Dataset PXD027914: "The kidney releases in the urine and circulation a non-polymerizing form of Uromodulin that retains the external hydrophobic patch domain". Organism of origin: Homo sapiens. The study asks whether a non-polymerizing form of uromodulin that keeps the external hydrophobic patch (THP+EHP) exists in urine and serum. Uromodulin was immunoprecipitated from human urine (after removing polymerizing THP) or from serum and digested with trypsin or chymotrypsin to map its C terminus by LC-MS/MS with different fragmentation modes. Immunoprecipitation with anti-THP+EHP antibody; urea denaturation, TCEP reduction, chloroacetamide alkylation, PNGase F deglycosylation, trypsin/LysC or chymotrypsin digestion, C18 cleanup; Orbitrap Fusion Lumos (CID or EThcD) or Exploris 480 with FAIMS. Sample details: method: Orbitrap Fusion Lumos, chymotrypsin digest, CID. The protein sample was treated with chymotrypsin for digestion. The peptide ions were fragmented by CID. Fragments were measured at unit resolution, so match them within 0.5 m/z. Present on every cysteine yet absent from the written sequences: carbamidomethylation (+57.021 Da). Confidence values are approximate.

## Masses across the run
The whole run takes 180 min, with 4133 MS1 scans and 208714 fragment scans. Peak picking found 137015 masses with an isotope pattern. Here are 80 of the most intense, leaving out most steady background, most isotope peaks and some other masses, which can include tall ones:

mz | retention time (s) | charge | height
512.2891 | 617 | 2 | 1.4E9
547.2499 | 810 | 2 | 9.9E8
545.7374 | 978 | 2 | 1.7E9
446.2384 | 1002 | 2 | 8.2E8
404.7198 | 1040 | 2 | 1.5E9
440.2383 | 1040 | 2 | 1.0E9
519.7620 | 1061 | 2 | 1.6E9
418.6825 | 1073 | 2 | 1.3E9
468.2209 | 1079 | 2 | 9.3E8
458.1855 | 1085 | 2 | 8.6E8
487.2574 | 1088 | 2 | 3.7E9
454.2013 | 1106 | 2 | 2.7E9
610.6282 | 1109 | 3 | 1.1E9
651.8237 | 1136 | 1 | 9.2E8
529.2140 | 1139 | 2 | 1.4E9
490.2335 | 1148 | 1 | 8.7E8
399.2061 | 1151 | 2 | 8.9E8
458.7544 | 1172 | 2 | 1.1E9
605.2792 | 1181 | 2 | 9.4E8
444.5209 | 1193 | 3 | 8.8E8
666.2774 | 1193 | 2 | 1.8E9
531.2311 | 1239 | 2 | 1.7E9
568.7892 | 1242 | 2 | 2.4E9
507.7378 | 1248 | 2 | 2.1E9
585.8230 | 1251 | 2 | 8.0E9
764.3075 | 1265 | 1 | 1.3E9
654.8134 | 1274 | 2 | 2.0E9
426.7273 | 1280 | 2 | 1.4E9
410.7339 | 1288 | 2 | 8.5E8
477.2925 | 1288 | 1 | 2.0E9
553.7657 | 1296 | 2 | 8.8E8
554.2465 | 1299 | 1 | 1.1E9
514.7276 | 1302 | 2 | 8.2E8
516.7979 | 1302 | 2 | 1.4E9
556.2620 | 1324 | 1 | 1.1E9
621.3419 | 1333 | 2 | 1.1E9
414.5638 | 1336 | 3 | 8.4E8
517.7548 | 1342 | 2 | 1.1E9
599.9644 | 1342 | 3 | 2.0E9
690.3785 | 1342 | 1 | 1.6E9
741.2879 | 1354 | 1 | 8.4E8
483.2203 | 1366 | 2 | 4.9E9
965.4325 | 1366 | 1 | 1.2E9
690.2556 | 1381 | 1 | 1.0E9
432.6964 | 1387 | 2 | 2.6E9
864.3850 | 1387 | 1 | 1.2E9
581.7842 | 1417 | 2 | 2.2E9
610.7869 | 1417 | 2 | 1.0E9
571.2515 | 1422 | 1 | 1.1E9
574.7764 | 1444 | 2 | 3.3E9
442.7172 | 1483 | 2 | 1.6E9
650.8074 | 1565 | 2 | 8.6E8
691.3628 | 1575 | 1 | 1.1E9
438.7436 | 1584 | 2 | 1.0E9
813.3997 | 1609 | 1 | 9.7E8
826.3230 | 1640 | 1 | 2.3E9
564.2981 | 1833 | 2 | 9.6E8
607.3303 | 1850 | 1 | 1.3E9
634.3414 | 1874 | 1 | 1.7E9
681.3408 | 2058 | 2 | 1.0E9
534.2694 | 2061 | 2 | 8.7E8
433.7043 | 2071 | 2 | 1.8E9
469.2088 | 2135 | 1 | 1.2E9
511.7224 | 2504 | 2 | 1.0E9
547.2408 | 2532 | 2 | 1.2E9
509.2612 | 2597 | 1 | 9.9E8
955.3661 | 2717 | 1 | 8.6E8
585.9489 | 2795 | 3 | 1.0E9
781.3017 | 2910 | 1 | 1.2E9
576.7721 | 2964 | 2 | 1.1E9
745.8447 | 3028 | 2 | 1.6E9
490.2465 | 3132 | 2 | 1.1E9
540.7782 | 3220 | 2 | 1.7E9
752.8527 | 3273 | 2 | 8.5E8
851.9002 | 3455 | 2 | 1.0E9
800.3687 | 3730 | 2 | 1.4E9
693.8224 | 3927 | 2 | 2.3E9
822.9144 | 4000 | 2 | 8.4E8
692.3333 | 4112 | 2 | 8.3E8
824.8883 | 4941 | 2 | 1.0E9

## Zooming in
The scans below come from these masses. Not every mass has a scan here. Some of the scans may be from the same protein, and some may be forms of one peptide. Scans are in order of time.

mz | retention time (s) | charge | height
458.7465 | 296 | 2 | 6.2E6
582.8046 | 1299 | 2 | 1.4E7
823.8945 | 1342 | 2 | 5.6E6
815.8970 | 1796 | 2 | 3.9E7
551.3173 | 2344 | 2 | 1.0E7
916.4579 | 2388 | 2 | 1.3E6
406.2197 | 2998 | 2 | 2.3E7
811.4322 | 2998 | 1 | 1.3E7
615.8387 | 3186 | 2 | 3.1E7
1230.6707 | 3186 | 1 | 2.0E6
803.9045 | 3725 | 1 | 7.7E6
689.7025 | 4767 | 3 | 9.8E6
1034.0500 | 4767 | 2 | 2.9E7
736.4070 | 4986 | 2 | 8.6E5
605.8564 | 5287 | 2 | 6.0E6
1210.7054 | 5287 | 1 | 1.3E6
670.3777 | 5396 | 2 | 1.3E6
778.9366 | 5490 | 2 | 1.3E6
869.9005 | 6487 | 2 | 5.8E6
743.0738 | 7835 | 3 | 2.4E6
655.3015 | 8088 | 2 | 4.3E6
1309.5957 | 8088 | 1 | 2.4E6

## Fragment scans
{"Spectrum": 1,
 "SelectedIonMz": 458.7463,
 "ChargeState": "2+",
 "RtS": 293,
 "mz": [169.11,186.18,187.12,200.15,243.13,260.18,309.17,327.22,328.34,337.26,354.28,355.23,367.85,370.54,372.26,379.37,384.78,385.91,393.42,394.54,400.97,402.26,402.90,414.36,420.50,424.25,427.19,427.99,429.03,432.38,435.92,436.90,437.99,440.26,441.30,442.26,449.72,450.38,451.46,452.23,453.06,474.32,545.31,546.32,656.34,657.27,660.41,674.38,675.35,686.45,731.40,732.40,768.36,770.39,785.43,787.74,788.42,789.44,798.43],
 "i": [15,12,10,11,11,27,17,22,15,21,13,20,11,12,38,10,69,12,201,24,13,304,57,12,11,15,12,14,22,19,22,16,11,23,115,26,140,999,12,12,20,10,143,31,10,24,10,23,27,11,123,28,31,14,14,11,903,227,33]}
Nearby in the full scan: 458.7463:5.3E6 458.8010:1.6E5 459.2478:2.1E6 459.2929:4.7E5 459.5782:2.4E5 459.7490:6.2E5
Identified fragments:
545.31: y(5)
674.38: y(6) +E
731.40: y(7) +G
788.42: y(8) +G
372.26: b(4)
393.42: b(8)(2+)
657.27: y(6)-NH3
768.36: b(8)-NH3
449.72: prec-H2O(2+)
546.32: y(5) iso1
732.40: y(7) iso1
789.44: y(8) iso1
First choice: KGGEARGEL 99%

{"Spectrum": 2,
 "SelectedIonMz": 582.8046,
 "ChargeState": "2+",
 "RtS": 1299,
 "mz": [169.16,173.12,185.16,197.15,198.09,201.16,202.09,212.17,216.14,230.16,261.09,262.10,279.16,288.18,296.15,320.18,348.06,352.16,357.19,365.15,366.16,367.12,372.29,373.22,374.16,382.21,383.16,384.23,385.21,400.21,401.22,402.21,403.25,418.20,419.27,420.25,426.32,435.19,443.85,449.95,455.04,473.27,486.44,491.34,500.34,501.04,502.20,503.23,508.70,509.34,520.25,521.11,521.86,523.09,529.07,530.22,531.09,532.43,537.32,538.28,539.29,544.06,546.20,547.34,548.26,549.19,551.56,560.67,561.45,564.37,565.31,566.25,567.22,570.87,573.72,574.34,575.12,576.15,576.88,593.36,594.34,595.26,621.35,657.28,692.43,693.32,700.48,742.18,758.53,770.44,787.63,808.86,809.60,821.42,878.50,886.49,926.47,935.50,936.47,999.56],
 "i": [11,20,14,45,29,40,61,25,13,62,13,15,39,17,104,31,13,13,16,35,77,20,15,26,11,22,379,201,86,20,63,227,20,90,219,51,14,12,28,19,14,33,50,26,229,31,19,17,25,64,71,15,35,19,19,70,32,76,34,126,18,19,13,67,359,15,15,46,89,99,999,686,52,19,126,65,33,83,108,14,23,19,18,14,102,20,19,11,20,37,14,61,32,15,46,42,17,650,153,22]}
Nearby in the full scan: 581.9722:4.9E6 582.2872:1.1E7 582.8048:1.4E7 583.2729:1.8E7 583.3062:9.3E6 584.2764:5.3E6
Identified fragments:
279.16: y(2) +LF
692.43: y(6)
878.50: y(8) +GE
935.50: y(9) +G
230.16: b(2) +TK
473.27: b(5) +GGE
886.49: b(9)
999.56: b(10) +L
500.34: b(10)(2+)
402.21: y(7)-H2O(2+)
212.17: b(2)-H2O
202.09: a(2)
573.72: prec-H2O(2+)
693.32: y(6) iso1
936.47: y(9) iso1
First choice: TKGGEARGELF 99%

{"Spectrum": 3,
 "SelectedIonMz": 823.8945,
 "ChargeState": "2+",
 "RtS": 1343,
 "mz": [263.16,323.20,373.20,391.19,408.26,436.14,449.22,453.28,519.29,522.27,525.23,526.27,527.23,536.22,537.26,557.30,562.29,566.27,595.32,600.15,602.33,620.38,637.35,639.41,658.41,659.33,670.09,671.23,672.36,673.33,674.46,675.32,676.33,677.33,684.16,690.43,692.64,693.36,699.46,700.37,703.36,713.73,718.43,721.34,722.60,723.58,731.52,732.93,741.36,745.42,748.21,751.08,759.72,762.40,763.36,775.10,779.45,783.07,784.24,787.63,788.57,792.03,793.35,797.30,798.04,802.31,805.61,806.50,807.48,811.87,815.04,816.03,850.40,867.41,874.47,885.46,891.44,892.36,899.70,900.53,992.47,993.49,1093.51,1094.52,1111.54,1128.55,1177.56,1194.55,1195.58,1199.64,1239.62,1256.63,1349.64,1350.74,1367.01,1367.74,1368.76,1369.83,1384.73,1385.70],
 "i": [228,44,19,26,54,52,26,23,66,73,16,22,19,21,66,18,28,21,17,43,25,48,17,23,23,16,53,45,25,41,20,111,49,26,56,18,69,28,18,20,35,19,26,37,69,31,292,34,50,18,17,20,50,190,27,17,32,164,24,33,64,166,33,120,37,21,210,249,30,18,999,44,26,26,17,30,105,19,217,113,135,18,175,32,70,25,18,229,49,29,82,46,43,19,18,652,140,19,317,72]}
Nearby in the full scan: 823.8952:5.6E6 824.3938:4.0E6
Identified fragments:
263.16: y(2) +PM[+15.9949]
391.19: y(3) +Q
519.29: y(4) +Q
675.32: y(5) +R
762.40: y(6) +S
891.44: y(7) +E
992.47: y(8) +T
1093.51: y(9) +T
1194.55: y(10) +T
731.52: y(13)(2+) +PGL
453.28: b(5)
885.46: b(9)
1128.55: b(11) +SR
1256.63: b(12) +Q
1384.73: b(13) +Q
658.41: y(5)-NH3
323.20: b(4)-NH3
536.22: b(6)-H2O
537.26: b(6)-NH3
637.35: b(7)-H2O
867.41: b(9)-H2O
1111.54: b(11)-NH3
1239.62: b(12)-NH3
1367.74: b(13)-NH3
526.27: a(6)
815.04: prec-H2O(2+)
676.33: y(5) iso1
763.36: y(6) iso1
892.36: y(7) iso1
993.49: y(8) iso1
1094.52: y(9) iso1
1195.58: y(10) iso1
1368.76: b(13)-NH3 iso1
1385.70: b(13) iso1
First choice: QGPGLTTTESRQQPM[+15.9949] 99%

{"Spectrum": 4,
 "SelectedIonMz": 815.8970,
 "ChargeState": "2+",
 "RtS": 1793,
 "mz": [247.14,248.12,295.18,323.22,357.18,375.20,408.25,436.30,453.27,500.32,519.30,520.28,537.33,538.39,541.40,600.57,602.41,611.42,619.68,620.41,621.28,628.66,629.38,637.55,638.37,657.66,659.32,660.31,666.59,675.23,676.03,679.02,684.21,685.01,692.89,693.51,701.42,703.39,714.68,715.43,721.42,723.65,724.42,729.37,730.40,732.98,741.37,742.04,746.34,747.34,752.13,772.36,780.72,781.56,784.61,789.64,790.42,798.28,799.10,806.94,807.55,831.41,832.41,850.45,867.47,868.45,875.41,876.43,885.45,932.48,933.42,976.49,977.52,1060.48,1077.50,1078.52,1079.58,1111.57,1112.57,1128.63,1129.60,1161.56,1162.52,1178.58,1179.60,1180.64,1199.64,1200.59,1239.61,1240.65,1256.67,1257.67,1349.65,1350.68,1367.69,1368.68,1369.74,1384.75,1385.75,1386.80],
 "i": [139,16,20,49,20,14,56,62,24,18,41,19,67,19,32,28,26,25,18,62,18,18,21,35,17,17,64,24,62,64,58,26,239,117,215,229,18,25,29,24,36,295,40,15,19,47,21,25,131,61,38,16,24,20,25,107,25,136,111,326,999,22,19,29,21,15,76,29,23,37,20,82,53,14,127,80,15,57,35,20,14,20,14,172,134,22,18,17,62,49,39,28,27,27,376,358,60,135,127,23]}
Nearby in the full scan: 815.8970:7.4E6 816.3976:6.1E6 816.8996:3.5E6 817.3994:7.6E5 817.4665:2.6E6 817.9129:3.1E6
Against scan 3, the neutral mass is about 15.99 Da lighter. Shared peaks include scan 3's b(5), b(9), b(11), b(12) and b(13). Moved by the same mass: scan 3's y(2) to 247.14, y(3) to 375.20, y(5) to 659.32, y(6) to 746.34, y(7) to 875.41.
Identified fragments:
247.14: y(2) +PM
375.20: y(3) +Q
659.32: y(5) +RQ
746.34: y(6) +S
875.41: y(7) +E
976.49: y(8) +T
1077.50: y(9) +T
1178.58: y(10) +T
723.65: y(13)(2+) +PGL
453.27: b(5)
885.45: b(9)
1128.63: b(11) +SR
1256.67: b(12) +Q
1384.75: b(13) +Q
692.89: b(13)(2+)
357.18: y(3)-H2O
1161.56: y(10)-NH3
323.22: b(4)-NH3
436.30: b(5)-NH3
537.33: b(6)-NH3
867.47: b(9)-H2O
1111.57: b(11)-NH3
1239.61: b(12)-NH3
1367.69: b(13)-NH3
806.94: prec-H2O(2+)
538.39: b(6)-NH3 iso1
660.31: y(5) iso1
747.34: y(6) iso1
876.43: y(7) iso1
977.52: y(8) iso1
1078.52: y(9) iso1
1112.57: b(11)-NH3 iso1
1129.60: b(11) iso1
1162.52: y(10)-NH3 iso1
1179.60: y(10) iso1
1240.65: b(12)-NH3 iso1
1257.67: b(12) iso1
1368.68: b(13)-NH3 iso1
1385.75: b(13) iso1
First choice: QGPGLTTTESRQQPM 99%

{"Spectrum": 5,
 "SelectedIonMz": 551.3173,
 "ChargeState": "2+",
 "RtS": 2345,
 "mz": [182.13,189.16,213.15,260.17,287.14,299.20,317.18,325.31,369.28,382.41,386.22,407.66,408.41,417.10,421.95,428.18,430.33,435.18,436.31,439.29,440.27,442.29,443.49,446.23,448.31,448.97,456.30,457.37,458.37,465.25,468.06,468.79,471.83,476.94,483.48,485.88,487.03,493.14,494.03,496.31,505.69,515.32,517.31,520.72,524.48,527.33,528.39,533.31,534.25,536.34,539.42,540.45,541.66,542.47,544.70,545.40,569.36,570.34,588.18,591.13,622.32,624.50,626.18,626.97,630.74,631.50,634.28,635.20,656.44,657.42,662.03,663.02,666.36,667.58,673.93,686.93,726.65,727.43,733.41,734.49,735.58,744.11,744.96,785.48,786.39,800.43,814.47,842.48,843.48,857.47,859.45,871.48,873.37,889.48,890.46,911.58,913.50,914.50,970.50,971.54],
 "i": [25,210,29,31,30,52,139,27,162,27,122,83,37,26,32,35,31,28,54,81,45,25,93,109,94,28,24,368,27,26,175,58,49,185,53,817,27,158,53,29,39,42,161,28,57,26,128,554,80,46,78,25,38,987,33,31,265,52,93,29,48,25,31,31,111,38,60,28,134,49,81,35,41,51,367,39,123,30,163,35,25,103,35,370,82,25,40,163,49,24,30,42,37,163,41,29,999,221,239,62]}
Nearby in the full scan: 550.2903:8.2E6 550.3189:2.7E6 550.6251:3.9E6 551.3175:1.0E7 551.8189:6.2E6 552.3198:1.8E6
Identified fragments:
189.16: y(2) +GL
260.17: y(3) +A
317.18: y(4) +G
446.23: y(5) +E
533.31: y(6) +S
634.28: y(7) +T
733.41: y(8) +V
889.48: y(9) +R
213.15: b(2) +LV
369.28: b(3) +R
569.36: b(5) +VT
656.44: b(6) +S
785.48: b(7) +E
842.48: b(8) +G
913.50: b(9) +A
457.37: b(9)(2+)
970.50: b(10) +G
299.20: y(4)-H2O
428.18: y(5)-H2O
515.32: y(6)-H2O
871.48: y(9)-H2O
485.88: b(10)(2+) or y(10)-H2O(2+)
542.47: prec-H2O(2+)
534.25: y(6) iso1
570.34: b(5) iso1
635.20: y(7) iso1
657.42: b(6) iso1
734.49: y(8) iso1
786.39: b(7) iso1
843.48: b(8) iso1
890.46: y(9) iso1
914.50: b(9) iso1
First choice: LVRVTSEGAGL 99%

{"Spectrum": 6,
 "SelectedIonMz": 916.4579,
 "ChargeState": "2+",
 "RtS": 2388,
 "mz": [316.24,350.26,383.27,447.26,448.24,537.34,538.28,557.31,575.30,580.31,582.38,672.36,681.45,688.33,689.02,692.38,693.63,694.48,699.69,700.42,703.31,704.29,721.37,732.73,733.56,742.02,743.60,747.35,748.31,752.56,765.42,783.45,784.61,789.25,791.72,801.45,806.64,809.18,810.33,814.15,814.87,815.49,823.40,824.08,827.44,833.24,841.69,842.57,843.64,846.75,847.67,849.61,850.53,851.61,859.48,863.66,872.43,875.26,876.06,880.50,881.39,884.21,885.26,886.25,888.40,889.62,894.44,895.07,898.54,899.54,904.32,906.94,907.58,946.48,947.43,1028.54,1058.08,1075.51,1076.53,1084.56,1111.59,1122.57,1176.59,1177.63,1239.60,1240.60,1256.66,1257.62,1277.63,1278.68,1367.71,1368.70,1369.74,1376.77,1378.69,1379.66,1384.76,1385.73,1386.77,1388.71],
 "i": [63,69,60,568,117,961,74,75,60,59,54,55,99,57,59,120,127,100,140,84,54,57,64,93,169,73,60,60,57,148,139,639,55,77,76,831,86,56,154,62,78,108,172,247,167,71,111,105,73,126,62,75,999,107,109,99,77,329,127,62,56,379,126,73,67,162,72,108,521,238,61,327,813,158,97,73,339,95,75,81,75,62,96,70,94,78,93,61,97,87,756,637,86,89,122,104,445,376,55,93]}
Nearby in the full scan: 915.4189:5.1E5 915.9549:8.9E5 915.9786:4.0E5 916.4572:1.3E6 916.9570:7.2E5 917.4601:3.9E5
Identified fragments:
350.26: y(3) +M[+15.9949]AL
447.26: y(4) +P
575.30: y(5) +Q
703.31: y(6) +Q
859.48: y(7) +R
946.48: y(8) +S
1075.51: y(9) +E
1176.59: y(10) +T
1277.63: y(11) +T
1378.69: y(12) +T
823.40: y(15)(2+) +PGL
1256.66: b(12)
1384.76: b(13) +Q
850.53: b(16)(2+) +PM[+15.9949]A
557.31: y(5)-H2O
537.34: b(6)-NH3
1111.59: b(11)-NH3
1239.60: b(12)-NH3
1367.71: b(13)-NH3
906.94: prec-H2O(2+)
448.24: y(4) iso1
947.43: y(8) iso1
1076.53: y(9) iso1
1177.63: y(10) iso1
1240.60: b(12)-NH3 iso1
1257.62: b(12) iso1
1278.68: y(11) iso1
1368.70: b(13)-NH3 iso1
1379.66: y(12) iso1
1385.73: b(13) iso1
First choice: QGPGLTTTESRQQPM[+15.9949]AL with an M+1 precursor 98%

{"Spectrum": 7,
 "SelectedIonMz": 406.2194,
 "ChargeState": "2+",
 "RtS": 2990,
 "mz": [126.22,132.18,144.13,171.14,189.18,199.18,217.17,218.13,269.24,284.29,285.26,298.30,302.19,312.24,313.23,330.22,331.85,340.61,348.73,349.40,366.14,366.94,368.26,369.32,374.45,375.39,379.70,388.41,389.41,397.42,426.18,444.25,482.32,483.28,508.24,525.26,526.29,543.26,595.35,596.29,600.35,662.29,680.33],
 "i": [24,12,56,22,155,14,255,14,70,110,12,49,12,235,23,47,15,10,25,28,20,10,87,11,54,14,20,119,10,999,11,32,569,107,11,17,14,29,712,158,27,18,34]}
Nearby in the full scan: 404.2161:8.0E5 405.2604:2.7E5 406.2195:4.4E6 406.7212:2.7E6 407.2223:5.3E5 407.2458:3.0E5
Identified fragments:
132.18: y(1) +L
269.24: y(2) +H
368.26: y(3) +V
482.32: y(4) +N
595.35: y(5) +I
298.30: y(5)(2+)
348.73: y(6)(2+) +T
217.17: b(2) +DT
330.22: b(3) +I
444.25: b(4) +N
543.26: b(5) +V
680.33: b(6) +H
312.24: b(3)-H2O
189.18: a(2)
397.42: prec-H2O(2+)
369.32: y(3) iso1
483.28: y(4) iso1
596.29: y(5) iso1
First choice: DTINVHL 99%

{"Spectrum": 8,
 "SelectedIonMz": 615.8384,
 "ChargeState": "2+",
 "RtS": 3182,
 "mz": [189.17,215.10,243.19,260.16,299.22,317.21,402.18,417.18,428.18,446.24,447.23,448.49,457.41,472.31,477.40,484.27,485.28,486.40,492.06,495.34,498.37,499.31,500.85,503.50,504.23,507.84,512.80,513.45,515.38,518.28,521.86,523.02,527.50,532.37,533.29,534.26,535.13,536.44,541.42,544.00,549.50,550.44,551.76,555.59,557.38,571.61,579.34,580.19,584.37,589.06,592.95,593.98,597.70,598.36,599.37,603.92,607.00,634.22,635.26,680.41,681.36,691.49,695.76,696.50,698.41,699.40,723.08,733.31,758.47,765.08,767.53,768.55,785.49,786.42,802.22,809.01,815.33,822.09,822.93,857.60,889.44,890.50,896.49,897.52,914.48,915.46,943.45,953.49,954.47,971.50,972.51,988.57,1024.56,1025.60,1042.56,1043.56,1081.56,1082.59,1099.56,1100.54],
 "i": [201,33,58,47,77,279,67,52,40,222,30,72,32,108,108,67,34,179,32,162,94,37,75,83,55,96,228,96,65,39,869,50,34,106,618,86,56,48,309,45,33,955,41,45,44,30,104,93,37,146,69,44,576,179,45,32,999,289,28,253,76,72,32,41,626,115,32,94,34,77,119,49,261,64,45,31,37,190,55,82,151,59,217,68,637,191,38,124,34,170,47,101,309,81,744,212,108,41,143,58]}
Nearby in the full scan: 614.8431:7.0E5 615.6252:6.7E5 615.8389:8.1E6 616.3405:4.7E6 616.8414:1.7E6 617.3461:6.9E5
Against scan 5, the neutral mass is about 129.04 Da heavier. The peaks in common include scan 5's y(2), y(3), y(4), y(5), y(6), y(7), y(8) and y(9). Shifted by that mass: that scan's b(3) to 498.37 (b(4) here), b(5) to 698.41 (b(6) here), b(6) to 785.49 (b(7) here), b(7) to 914.48 (b(8) here), b(8) to 971.50 (b(9) here).
Identified fragments:
189.17: y(2) +GL
260.16: y(3) +A
317.21: y(4) +G
446.24: y(5) +E
533.29: y(6) +S
634.22: y(7) +T
733.31: y(8) +V
889.44: y(9) +R
988.57: y(10) +V
243.19: b(2) +EL
498.37: b(4) +VR
698.41: b(6) +VT
785.49: b(7) +S
914.48: b(8) +E
971.50: b(9) +G
1042.56: b(10) +A
521.86: b(10)(2+)
1099.56: b(11) +G
550.44: b(11)(2+)
299.22: y(4)-H2O
579.34: b(5)-H2O
680.41: b(6)-H2O
767.53: b(7)-H2O
896.49: b(8)-H2O
953.49: b(9)-H2O
1024.56: b(10)-H2O
1081.56: b(11)-H2O
215.10: a(2)
607.00: prec-H2O(2+)
447.23: y(5) iso1
499.31: b(4) iso1
534.26: y(6) iso1
635.26: y(7) iso1
699.40: b(6) iso1
786.42: b(7) iso1
890.50: y(9) iso1
915.46: b(8) iso1
972.51: b(9) iso1
1025.60: b(10)-H2O iso1
1043.56: b(10) iso1
1100.54: b(11) iso1
First choice: ELVRVTSEGAGL 99%

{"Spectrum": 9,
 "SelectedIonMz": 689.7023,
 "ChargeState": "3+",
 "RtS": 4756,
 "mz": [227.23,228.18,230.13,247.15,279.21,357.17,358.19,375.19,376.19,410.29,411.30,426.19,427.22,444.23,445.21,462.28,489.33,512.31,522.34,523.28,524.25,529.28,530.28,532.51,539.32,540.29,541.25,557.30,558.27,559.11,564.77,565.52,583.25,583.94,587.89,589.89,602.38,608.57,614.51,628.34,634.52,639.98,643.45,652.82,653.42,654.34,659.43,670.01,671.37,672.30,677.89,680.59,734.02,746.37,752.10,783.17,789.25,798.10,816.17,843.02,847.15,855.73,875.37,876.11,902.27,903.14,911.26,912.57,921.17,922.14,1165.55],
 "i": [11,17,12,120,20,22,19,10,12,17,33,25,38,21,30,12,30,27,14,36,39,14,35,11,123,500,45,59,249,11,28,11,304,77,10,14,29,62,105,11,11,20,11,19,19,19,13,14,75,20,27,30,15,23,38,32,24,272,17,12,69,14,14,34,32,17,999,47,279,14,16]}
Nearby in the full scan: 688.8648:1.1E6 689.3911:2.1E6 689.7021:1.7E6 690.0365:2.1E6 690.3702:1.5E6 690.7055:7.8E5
Compared with scan 4, the neutral mass is about 436.31 Da heavier. Recurring here: scan 4's y(2) and y(6). Shifted by that mass, divided by the ion's charge: that scan's b(13)(2+) to 911.26 (b(17)(2+) here).
Identified fragments:
247.15: y(2) +PM
746.37: y(6)
539.32: y(9)(2+) +TTE
752.10: y(14)(2+)
921.17: y(17)(2+) +PLQ
445.21: b(9)(2+)
783.17: b(15)(2+)
847.15: b(16)(2+) +Q
911.26: b(17)(2+) +Q
357.17: y(3)-H2O
530.28: y(9)-H2O(2+)
First choice: IIPLQGPGLTTTESRQQPM 99%

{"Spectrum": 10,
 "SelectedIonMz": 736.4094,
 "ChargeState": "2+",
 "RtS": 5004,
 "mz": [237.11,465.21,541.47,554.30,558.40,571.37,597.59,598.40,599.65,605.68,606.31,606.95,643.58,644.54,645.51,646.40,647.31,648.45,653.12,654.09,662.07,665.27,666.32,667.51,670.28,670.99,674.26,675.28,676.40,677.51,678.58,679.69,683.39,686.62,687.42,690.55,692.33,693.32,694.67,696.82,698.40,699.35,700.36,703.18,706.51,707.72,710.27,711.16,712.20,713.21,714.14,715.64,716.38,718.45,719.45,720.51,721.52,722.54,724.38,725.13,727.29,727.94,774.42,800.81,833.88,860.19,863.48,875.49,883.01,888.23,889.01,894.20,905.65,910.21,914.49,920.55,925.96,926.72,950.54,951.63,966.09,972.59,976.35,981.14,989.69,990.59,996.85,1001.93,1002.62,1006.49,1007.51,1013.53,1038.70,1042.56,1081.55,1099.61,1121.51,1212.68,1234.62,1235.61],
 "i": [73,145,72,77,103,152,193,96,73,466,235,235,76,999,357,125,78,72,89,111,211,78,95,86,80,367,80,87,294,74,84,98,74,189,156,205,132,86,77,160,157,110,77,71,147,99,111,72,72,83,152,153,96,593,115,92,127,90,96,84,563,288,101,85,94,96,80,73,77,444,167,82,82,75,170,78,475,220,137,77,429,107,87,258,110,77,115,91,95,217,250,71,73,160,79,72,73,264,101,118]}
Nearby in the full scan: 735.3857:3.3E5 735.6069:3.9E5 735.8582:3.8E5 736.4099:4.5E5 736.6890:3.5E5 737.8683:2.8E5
Against scan 8, the neutral mass is about 241.14 Da heavier. Shared peaks include that scan's b(6), b(8), b(10) and b(11). Moved by the same mass, divided by the ion's charge: that scan's b(9) to 1212.68 (b(12) here), b(11)(2+) to 670.99 (b(13)(2+) here), y(4) to 558.40 (y(6) here), y(6) to 774.42 (y(8) here), y(7) to 875.49 (y(9) here).
Identified fragments:
558.40: y(6)
774.42: y(8) +SE
875.49: y(9) +T
698.40: b(6)
914.49: b(8) +SE
1042.56: b(10) +GA
1099.61: b(11) +G
1212.68: b(12) +L
670.99: b(13)(2+) +Q
1081.55: b(11)-H2O
727.29: prec-H2O(2+)
First choice: ELVRVTSEGAGLQL 99%

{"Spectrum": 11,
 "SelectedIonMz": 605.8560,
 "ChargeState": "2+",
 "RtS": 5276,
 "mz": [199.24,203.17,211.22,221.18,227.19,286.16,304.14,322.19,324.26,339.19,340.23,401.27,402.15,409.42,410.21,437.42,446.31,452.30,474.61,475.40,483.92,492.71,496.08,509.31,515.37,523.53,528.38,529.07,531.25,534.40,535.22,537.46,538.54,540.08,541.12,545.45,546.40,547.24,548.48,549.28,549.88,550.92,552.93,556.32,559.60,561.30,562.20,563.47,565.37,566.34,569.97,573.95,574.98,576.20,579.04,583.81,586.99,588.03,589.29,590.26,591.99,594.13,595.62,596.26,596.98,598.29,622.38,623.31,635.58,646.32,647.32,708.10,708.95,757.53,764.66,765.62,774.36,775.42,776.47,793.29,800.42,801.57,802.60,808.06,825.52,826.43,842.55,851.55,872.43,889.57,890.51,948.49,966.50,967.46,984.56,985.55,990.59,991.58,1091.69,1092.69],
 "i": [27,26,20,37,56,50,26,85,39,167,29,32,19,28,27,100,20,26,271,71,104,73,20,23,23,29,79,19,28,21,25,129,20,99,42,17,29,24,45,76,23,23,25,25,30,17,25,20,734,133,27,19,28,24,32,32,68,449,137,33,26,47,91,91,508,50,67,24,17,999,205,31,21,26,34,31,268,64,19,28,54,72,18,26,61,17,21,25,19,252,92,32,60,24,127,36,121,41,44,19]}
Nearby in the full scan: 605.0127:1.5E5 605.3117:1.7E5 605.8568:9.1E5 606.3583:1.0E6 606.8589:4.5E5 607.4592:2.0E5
Identified fragments:
221.18: y(2) +TT
322.19: y(3) +T
589.29: y(6) +PGL
646.32: y(7) +G
774.36: y(8) +Q
984.56: y(10) +PL
227.19: b(2) +II
324.26: b(3) +P
437.42: b(4) +L
565.37: b(5) +Q
622.38: b(6) +G
889.57: b(9) +PGL
990.59: b(10) +T
1091.69: b(11) +T
203.17: y(2)-H2O
304.14: y(3)-H2O
966.50: y(10)-H2O
199.24: a(2)
409.42: a(4)
537.46: a(5)
596.98: prec-H2O(2+)
566.34: b(5) iso1
590.26: y(6) iso1
623.31: b(6) iso1
647.32: y(7) iso1
775.42: y(8) iso1
890.51: b(9) iso1
985.55: y(10) iso1
991.58: b(10) iso1
1092.69: b(11) iso1
First choice: IIPLQGPGLTTT 99%

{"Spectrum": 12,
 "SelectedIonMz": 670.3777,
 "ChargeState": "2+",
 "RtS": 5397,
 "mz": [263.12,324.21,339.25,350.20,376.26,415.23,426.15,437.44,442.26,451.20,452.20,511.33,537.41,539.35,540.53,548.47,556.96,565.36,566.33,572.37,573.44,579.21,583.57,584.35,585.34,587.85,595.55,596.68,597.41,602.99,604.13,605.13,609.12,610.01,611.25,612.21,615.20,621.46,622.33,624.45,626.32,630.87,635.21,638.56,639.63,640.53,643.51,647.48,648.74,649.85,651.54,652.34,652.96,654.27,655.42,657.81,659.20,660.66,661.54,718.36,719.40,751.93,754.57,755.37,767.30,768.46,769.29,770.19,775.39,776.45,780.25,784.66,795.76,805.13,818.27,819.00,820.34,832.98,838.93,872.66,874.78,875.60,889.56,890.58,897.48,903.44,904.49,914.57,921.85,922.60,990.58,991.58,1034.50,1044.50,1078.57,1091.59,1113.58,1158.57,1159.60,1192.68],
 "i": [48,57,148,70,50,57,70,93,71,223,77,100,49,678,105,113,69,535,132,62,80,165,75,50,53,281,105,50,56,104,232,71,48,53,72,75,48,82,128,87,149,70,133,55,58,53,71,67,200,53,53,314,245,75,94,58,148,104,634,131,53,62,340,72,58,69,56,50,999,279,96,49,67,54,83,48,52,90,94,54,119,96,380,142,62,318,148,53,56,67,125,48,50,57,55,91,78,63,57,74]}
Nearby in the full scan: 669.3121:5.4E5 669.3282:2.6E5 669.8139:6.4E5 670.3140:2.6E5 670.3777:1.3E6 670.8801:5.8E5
Against scan 11, this peptide measures about 129.04 Da heavier. Recurring here: that scan's b(3), b(4), b(5), b(6), b(9), b(10) and b(11). Shifted by that mass: that scan's y(2) to 350.20 (y(3) here), y(3) to 451.20 (y(4) here), y(6) to 718.36 (y(7) here), y(7) to 775.39 (y(8) here), y(8) to 903.44 (y(9) here).
Identified fragments:
350.20: y(3) +TTE
451.20: y(4) +T
718.36: y(7) +PGL
775.39: y(8) +G
903.44: y(9) +Q
1113.58: y(11) +PL
324.21: b(3) +IIP
437.44: b(4) +L
565.36: b(5) +Q
622.33: b(6) +G
889.56: b(9) +PGL
990.58: b(10) +T
1091.59: b(11) +T
1192.68: b(12) +T
537.41: a(5)
661.54: prec-H2O(2+)
452.20: y(4) iso1
566.33: b(5) iso1
890.58: b(9) iso1
904.49: y(9) iso1
991.58: b(10) iso1
First choice: IIPLQGPGLTTTE 99%

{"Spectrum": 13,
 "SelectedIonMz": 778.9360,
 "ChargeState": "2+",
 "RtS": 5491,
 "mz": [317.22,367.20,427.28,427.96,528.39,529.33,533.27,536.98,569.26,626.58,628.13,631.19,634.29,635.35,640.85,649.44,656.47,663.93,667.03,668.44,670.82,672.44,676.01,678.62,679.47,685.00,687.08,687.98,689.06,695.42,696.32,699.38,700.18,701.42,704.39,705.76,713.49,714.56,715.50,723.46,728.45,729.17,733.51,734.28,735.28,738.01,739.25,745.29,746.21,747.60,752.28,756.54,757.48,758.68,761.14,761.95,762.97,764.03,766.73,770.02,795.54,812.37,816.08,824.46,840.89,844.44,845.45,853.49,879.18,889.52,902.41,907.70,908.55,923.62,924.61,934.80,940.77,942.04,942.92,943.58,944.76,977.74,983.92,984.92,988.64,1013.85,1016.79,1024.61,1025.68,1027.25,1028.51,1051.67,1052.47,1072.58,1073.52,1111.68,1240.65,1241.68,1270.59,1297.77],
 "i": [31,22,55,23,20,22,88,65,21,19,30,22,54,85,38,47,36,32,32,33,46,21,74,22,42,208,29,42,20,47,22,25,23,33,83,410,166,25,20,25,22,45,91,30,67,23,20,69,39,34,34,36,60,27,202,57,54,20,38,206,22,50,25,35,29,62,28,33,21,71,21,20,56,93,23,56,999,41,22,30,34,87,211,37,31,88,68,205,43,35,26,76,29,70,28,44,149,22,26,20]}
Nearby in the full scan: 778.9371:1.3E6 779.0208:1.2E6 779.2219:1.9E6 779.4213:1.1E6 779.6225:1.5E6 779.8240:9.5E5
Compared with scan 8, the neutral mass is about 326.20 Da heavier. The peaks in common include that scan's y(4), y(6), y(7), y(8), y(9) and y(10). Moved by the same mass: that scan's b(2) to 569.26 (b(5) here), b(4) to 824.46 (b(7) here), b(6) to 1024.61 (b(9) here), b(7) to 1111.68 (b(10) here), b(8) to 1240.65 (b(11) here).
Identified fragments:
317.22: y(4)
533.27: y(6) +SE
634.29: y(7) +T
733.51: y(8) +V
889.52: y(9) +R
988.64: y(10) +V
569.26: b(5)
668.44: b(6) +V
824.46: b(7) +R
923.62: b(8) +V
1024.61: b(9) +T
1111.68: b(10) +S
1240.65: b(11) +E
1297.77: b(12) +G
685.00: b(13)(2+) +A
704.39: b(14)-H2O(2+)
713.49: b(14)(2+) or y(14)-H2O(2+)
770.02: prec-H2O(2+)
924.61: b(8) iso1
1025.68: b(9) iso1
1241.68: b(11) iso1
First choice: IVNELVRVTSEGAGL 99%

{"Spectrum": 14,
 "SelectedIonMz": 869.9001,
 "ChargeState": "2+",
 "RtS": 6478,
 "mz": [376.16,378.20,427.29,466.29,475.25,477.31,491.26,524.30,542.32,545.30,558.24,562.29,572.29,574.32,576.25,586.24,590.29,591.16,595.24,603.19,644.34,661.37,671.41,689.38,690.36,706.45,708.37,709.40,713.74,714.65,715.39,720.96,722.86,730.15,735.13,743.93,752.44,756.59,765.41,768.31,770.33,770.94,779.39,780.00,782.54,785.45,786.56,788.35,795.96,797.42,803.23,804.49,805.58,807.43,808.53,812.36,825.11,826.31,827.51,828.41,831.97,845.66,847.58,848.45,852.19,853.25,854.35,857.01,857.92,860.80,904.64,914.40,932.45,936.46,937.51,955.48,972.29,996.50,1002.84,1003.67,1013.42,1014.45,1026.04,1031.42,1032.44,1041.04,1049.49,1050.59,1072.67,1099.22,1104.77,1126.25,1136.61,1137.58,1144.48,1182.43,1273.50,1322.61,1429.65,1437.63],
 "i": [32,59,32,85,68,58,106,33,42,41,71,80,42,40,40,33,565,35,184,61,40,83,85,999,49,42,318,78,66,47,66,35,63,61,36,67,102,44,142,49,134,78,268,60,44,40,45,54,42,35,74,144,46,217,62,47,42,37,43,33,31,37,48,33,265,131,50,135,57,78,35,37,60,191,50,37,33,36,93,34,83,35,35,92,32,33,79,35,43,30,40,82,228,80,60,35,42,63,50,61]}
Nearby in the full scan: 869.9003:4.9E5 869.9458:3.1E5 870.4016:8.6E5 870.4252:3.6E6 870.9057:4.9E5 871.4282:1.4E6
Identified fragments:
466.29: y(4)
595.24: y(5) +E
708.37: y(6) +L
807.43: y(7) +V
936.46: y(8) +E
1049.49: y(9) +L
1136.61: y(10) +S
1322.61: y(12) +GE
1437.63: y(13) +D
603.19: b(5)
803.23: b(7) +SL
932.45: b(8) +E
1031.42: b(9) +V
1144.48: b(10) +L
1273.50: b(11) +E
1429.65: b(12) +R
779.39: b(14)(2+) +GA
914.40: b(8)-H2O
1013.42: b(9)-H2O
709.40: y(6) iso1
808.53: y(7) iso1
937.51: y(8) iso1
1014.45: b(9)-H2O iso1
1050.59: y(9) iso1
1137.58: y(10) iso1
First choice: WDDGESLEVLERGAY 99%

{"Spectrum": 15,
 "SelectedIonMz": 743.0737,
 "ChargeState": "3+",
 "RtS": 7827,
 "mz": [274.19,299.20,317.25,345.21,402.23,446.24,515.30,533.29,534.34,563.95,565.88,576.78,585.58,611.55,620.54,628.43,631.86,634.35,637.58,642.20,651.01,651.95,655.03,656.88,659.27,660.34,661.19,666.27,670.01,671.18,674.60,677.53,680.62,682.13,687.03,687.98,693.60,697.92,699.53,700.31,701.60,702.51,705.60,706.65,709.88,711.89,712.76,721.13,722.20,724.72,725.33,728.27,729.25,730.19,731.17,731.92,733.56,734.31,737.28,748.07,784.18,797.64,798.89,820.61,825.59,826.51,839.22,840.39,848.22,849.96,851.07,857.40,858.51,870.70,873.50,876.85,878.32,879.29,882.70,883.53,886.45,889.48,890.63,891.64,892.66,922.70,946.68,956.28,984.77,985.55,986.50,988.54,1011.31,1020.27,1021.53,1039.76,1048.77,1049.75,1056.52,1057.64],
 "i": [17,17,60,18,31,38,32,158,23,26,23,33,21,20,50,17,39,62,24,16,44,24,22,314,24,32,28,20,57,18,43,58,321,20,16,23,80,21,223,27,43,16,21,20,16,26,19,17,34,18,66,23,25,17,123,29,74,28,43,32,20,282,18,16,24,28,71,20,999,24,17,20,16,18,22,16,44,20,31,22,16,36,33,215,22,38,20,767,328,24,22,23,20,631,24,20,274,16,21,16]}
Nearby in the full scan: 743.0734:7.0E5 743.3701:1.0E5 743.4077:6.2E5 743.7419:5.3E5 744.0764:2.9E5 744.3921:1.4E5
Compared with scan 13, the neutral mass is about 670.34 Da heavier. The peaks in common include scan 13's y(4), y(6), y(7), y(8), y(9) and y(10). Moved by the same mass, divided by the ion's charge: that scan's b(13)(2+) to 1020.27 (b(19)(2+) here).
Identified fragments:
317.25: y(4)
446.24: y(5) +E
533.29: y(6) +S
634.35: y(7) +T
733.56: y(8) +V
889.48: y(9) +R
988.54: y(10) +V
797.64: b(14)(2+)
848.22: b(15)(2+) +T
891.64: b(16)(2+) +S
956.28: b(17)(2+) +E
984.77: b(18)(2+) +G
656.88: b(18)(3+)
1020.27: b(19)(2+) +A
680.62: b(19)(3+)
693.60: b(20)-H2O(3+)
699.53: b(20)(3+) or y(20)-H2O(3+)
1048.77: b(20)(2+) or y(20)-H2O(2+)
534.34: y(6) iso1
First choice: LARN[+0.9840]NTIVNELVRVTSEGAGL 55%; alternatively LARNN[+0.9840]TIVNELVRVTSEGAGL 35%

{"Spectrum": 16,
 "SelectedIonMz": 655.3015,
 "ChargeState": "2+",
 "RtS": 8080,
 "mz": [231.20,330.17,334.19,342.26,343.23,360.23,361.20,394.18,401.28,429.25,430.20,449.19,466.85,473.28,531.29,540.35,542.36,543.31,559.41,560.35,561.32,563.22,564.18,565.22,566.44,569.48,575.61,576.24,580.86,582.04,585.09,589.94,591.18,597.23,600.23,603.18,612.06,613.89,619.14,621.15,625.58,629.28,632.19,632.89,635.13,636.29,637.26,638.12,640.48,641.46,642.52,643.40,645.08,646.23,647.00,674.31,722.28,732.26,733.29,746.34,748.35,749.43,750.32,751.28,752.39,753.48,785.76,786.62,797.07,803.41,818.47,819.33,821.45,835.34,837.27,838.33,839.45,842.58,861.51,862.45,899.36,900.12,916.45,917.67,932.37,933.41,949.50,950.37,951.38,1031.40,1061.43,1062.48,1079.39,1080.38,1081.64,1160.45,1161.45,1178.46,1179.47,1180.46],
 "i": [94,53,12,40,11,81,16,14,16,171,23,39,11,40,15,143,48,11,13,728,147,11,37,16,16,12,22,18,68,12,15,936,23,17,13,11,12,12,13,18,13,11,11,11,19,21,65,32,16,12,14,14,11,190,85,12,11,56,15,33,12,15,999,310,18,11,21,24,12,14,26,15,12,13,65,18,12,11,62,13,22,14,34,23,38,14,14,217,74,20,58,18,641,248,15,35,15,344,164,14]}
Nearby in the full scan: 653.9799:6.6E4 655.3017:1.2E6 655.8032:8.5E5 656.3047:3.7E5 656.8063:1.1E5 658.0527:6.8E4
Identified fragments:
231.20: y(2) +VL
360.23: y(3) +E
473.28: y(4) +L
560.35: y(5) +S
746.34: y(7) +GE
861.51: y(8) +D
449.19: b(3) +FWD
564.18: b(4) +D
750.32: b(6) +GE
837.27: b(7) +S
950.37: b(8) +L
1079.39: b(9) +E
1178.46: b(10) +V
342.26: y(3)-H2O
542.36: y(5)-H2O
732.26: b(6)-H2O
932.37: b(8)-H2O
1061.43: b(9)-H2O
1160.45: b(10)-H2O
646.23: prec-H2O(2+)
361.20: y(3) iso1
543.31: y(5)-H2O iso1
561.32: y(5) iso1
565.22: b(4) iso1
733.29: b(6)-H2O iso1
751.28: b(6) iso1
838.33: b(7) iso1
862.45: y(8) iso1
933.41: b(8)-H2O iso1
951.38: b(8) iso1
1062.48: b(9)-H2O iso1
1080.38: b(9) iso1
1161.45: b(10)-H2O iso1
1179.47: b(10) iso1
First choice: FWDDGESLEVL 99%

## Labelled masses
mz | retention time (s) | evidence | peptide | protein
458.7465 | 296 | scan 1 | KGGEARGEL | GAA
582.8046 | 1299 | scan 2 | TKGGEARGELF | GAA
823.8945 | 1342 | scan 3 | QGPGLTTTESRQQPM[+15.9949] | GAA
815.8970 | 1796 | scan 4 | QGPGLTTTESRQQPM | GAA
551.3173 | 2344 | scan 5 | LVRVTSEGAGL | GAA
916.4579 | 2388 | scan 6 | QGPGLTTTESRQQPM[+15.9949]AL with an M+1 precursor | GAA
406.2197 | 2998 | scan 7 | DTINVHL | GAA
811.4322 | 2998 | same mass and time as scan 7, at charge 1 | DTINVHL | GAA
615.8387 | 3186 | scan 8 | ELVRVTSEGAGL | GAA
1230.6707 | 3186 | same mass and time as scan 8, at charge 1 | ELVRVTSEGAGL | GAA
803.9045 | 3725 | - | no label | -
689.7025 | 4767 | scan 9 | IIPLQGPGLTTTESRQQPM | GAA
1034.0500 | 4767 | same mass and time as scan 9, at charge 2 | IIPLQGPGLTTTESRQQPM | GAA
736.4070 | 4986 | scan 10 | ELVRVTSEGAGLQL | GAA
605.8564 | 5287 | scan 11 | IIPLQGPGLTTT | GAA
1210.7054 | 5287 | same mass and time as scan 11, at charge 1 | IIPLQGPGLTTT | GAA
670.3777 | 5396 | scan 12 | IIPLQGPGLTTTE | GAA
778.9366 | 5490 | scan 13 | IVNELVRVTSEGAGL | GAA
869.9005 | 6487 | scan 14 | WDDGESLEVLERGAY | GAA
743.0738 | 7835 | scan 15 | LARN[+0.9840]NTIVNELVRVTSEGAGL (site uncertain) | GAA
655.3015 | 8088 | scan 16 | FWDDGESLEVL | GAA
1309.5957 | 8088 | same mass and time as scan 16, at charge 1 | FWDDGESLEVL | GAA

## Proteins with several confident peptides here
- Scans 1, 2, 3, 4, 5, 6, 7, 8, 9, 10, 11, 12, 13, 14, 15 and 16: 15 peptides of Lysosomal alpha-glucosidase (GAA, P10253). These scans cover residues 812-818, 823-843, 848-873 and 879-901 of its 952 residues.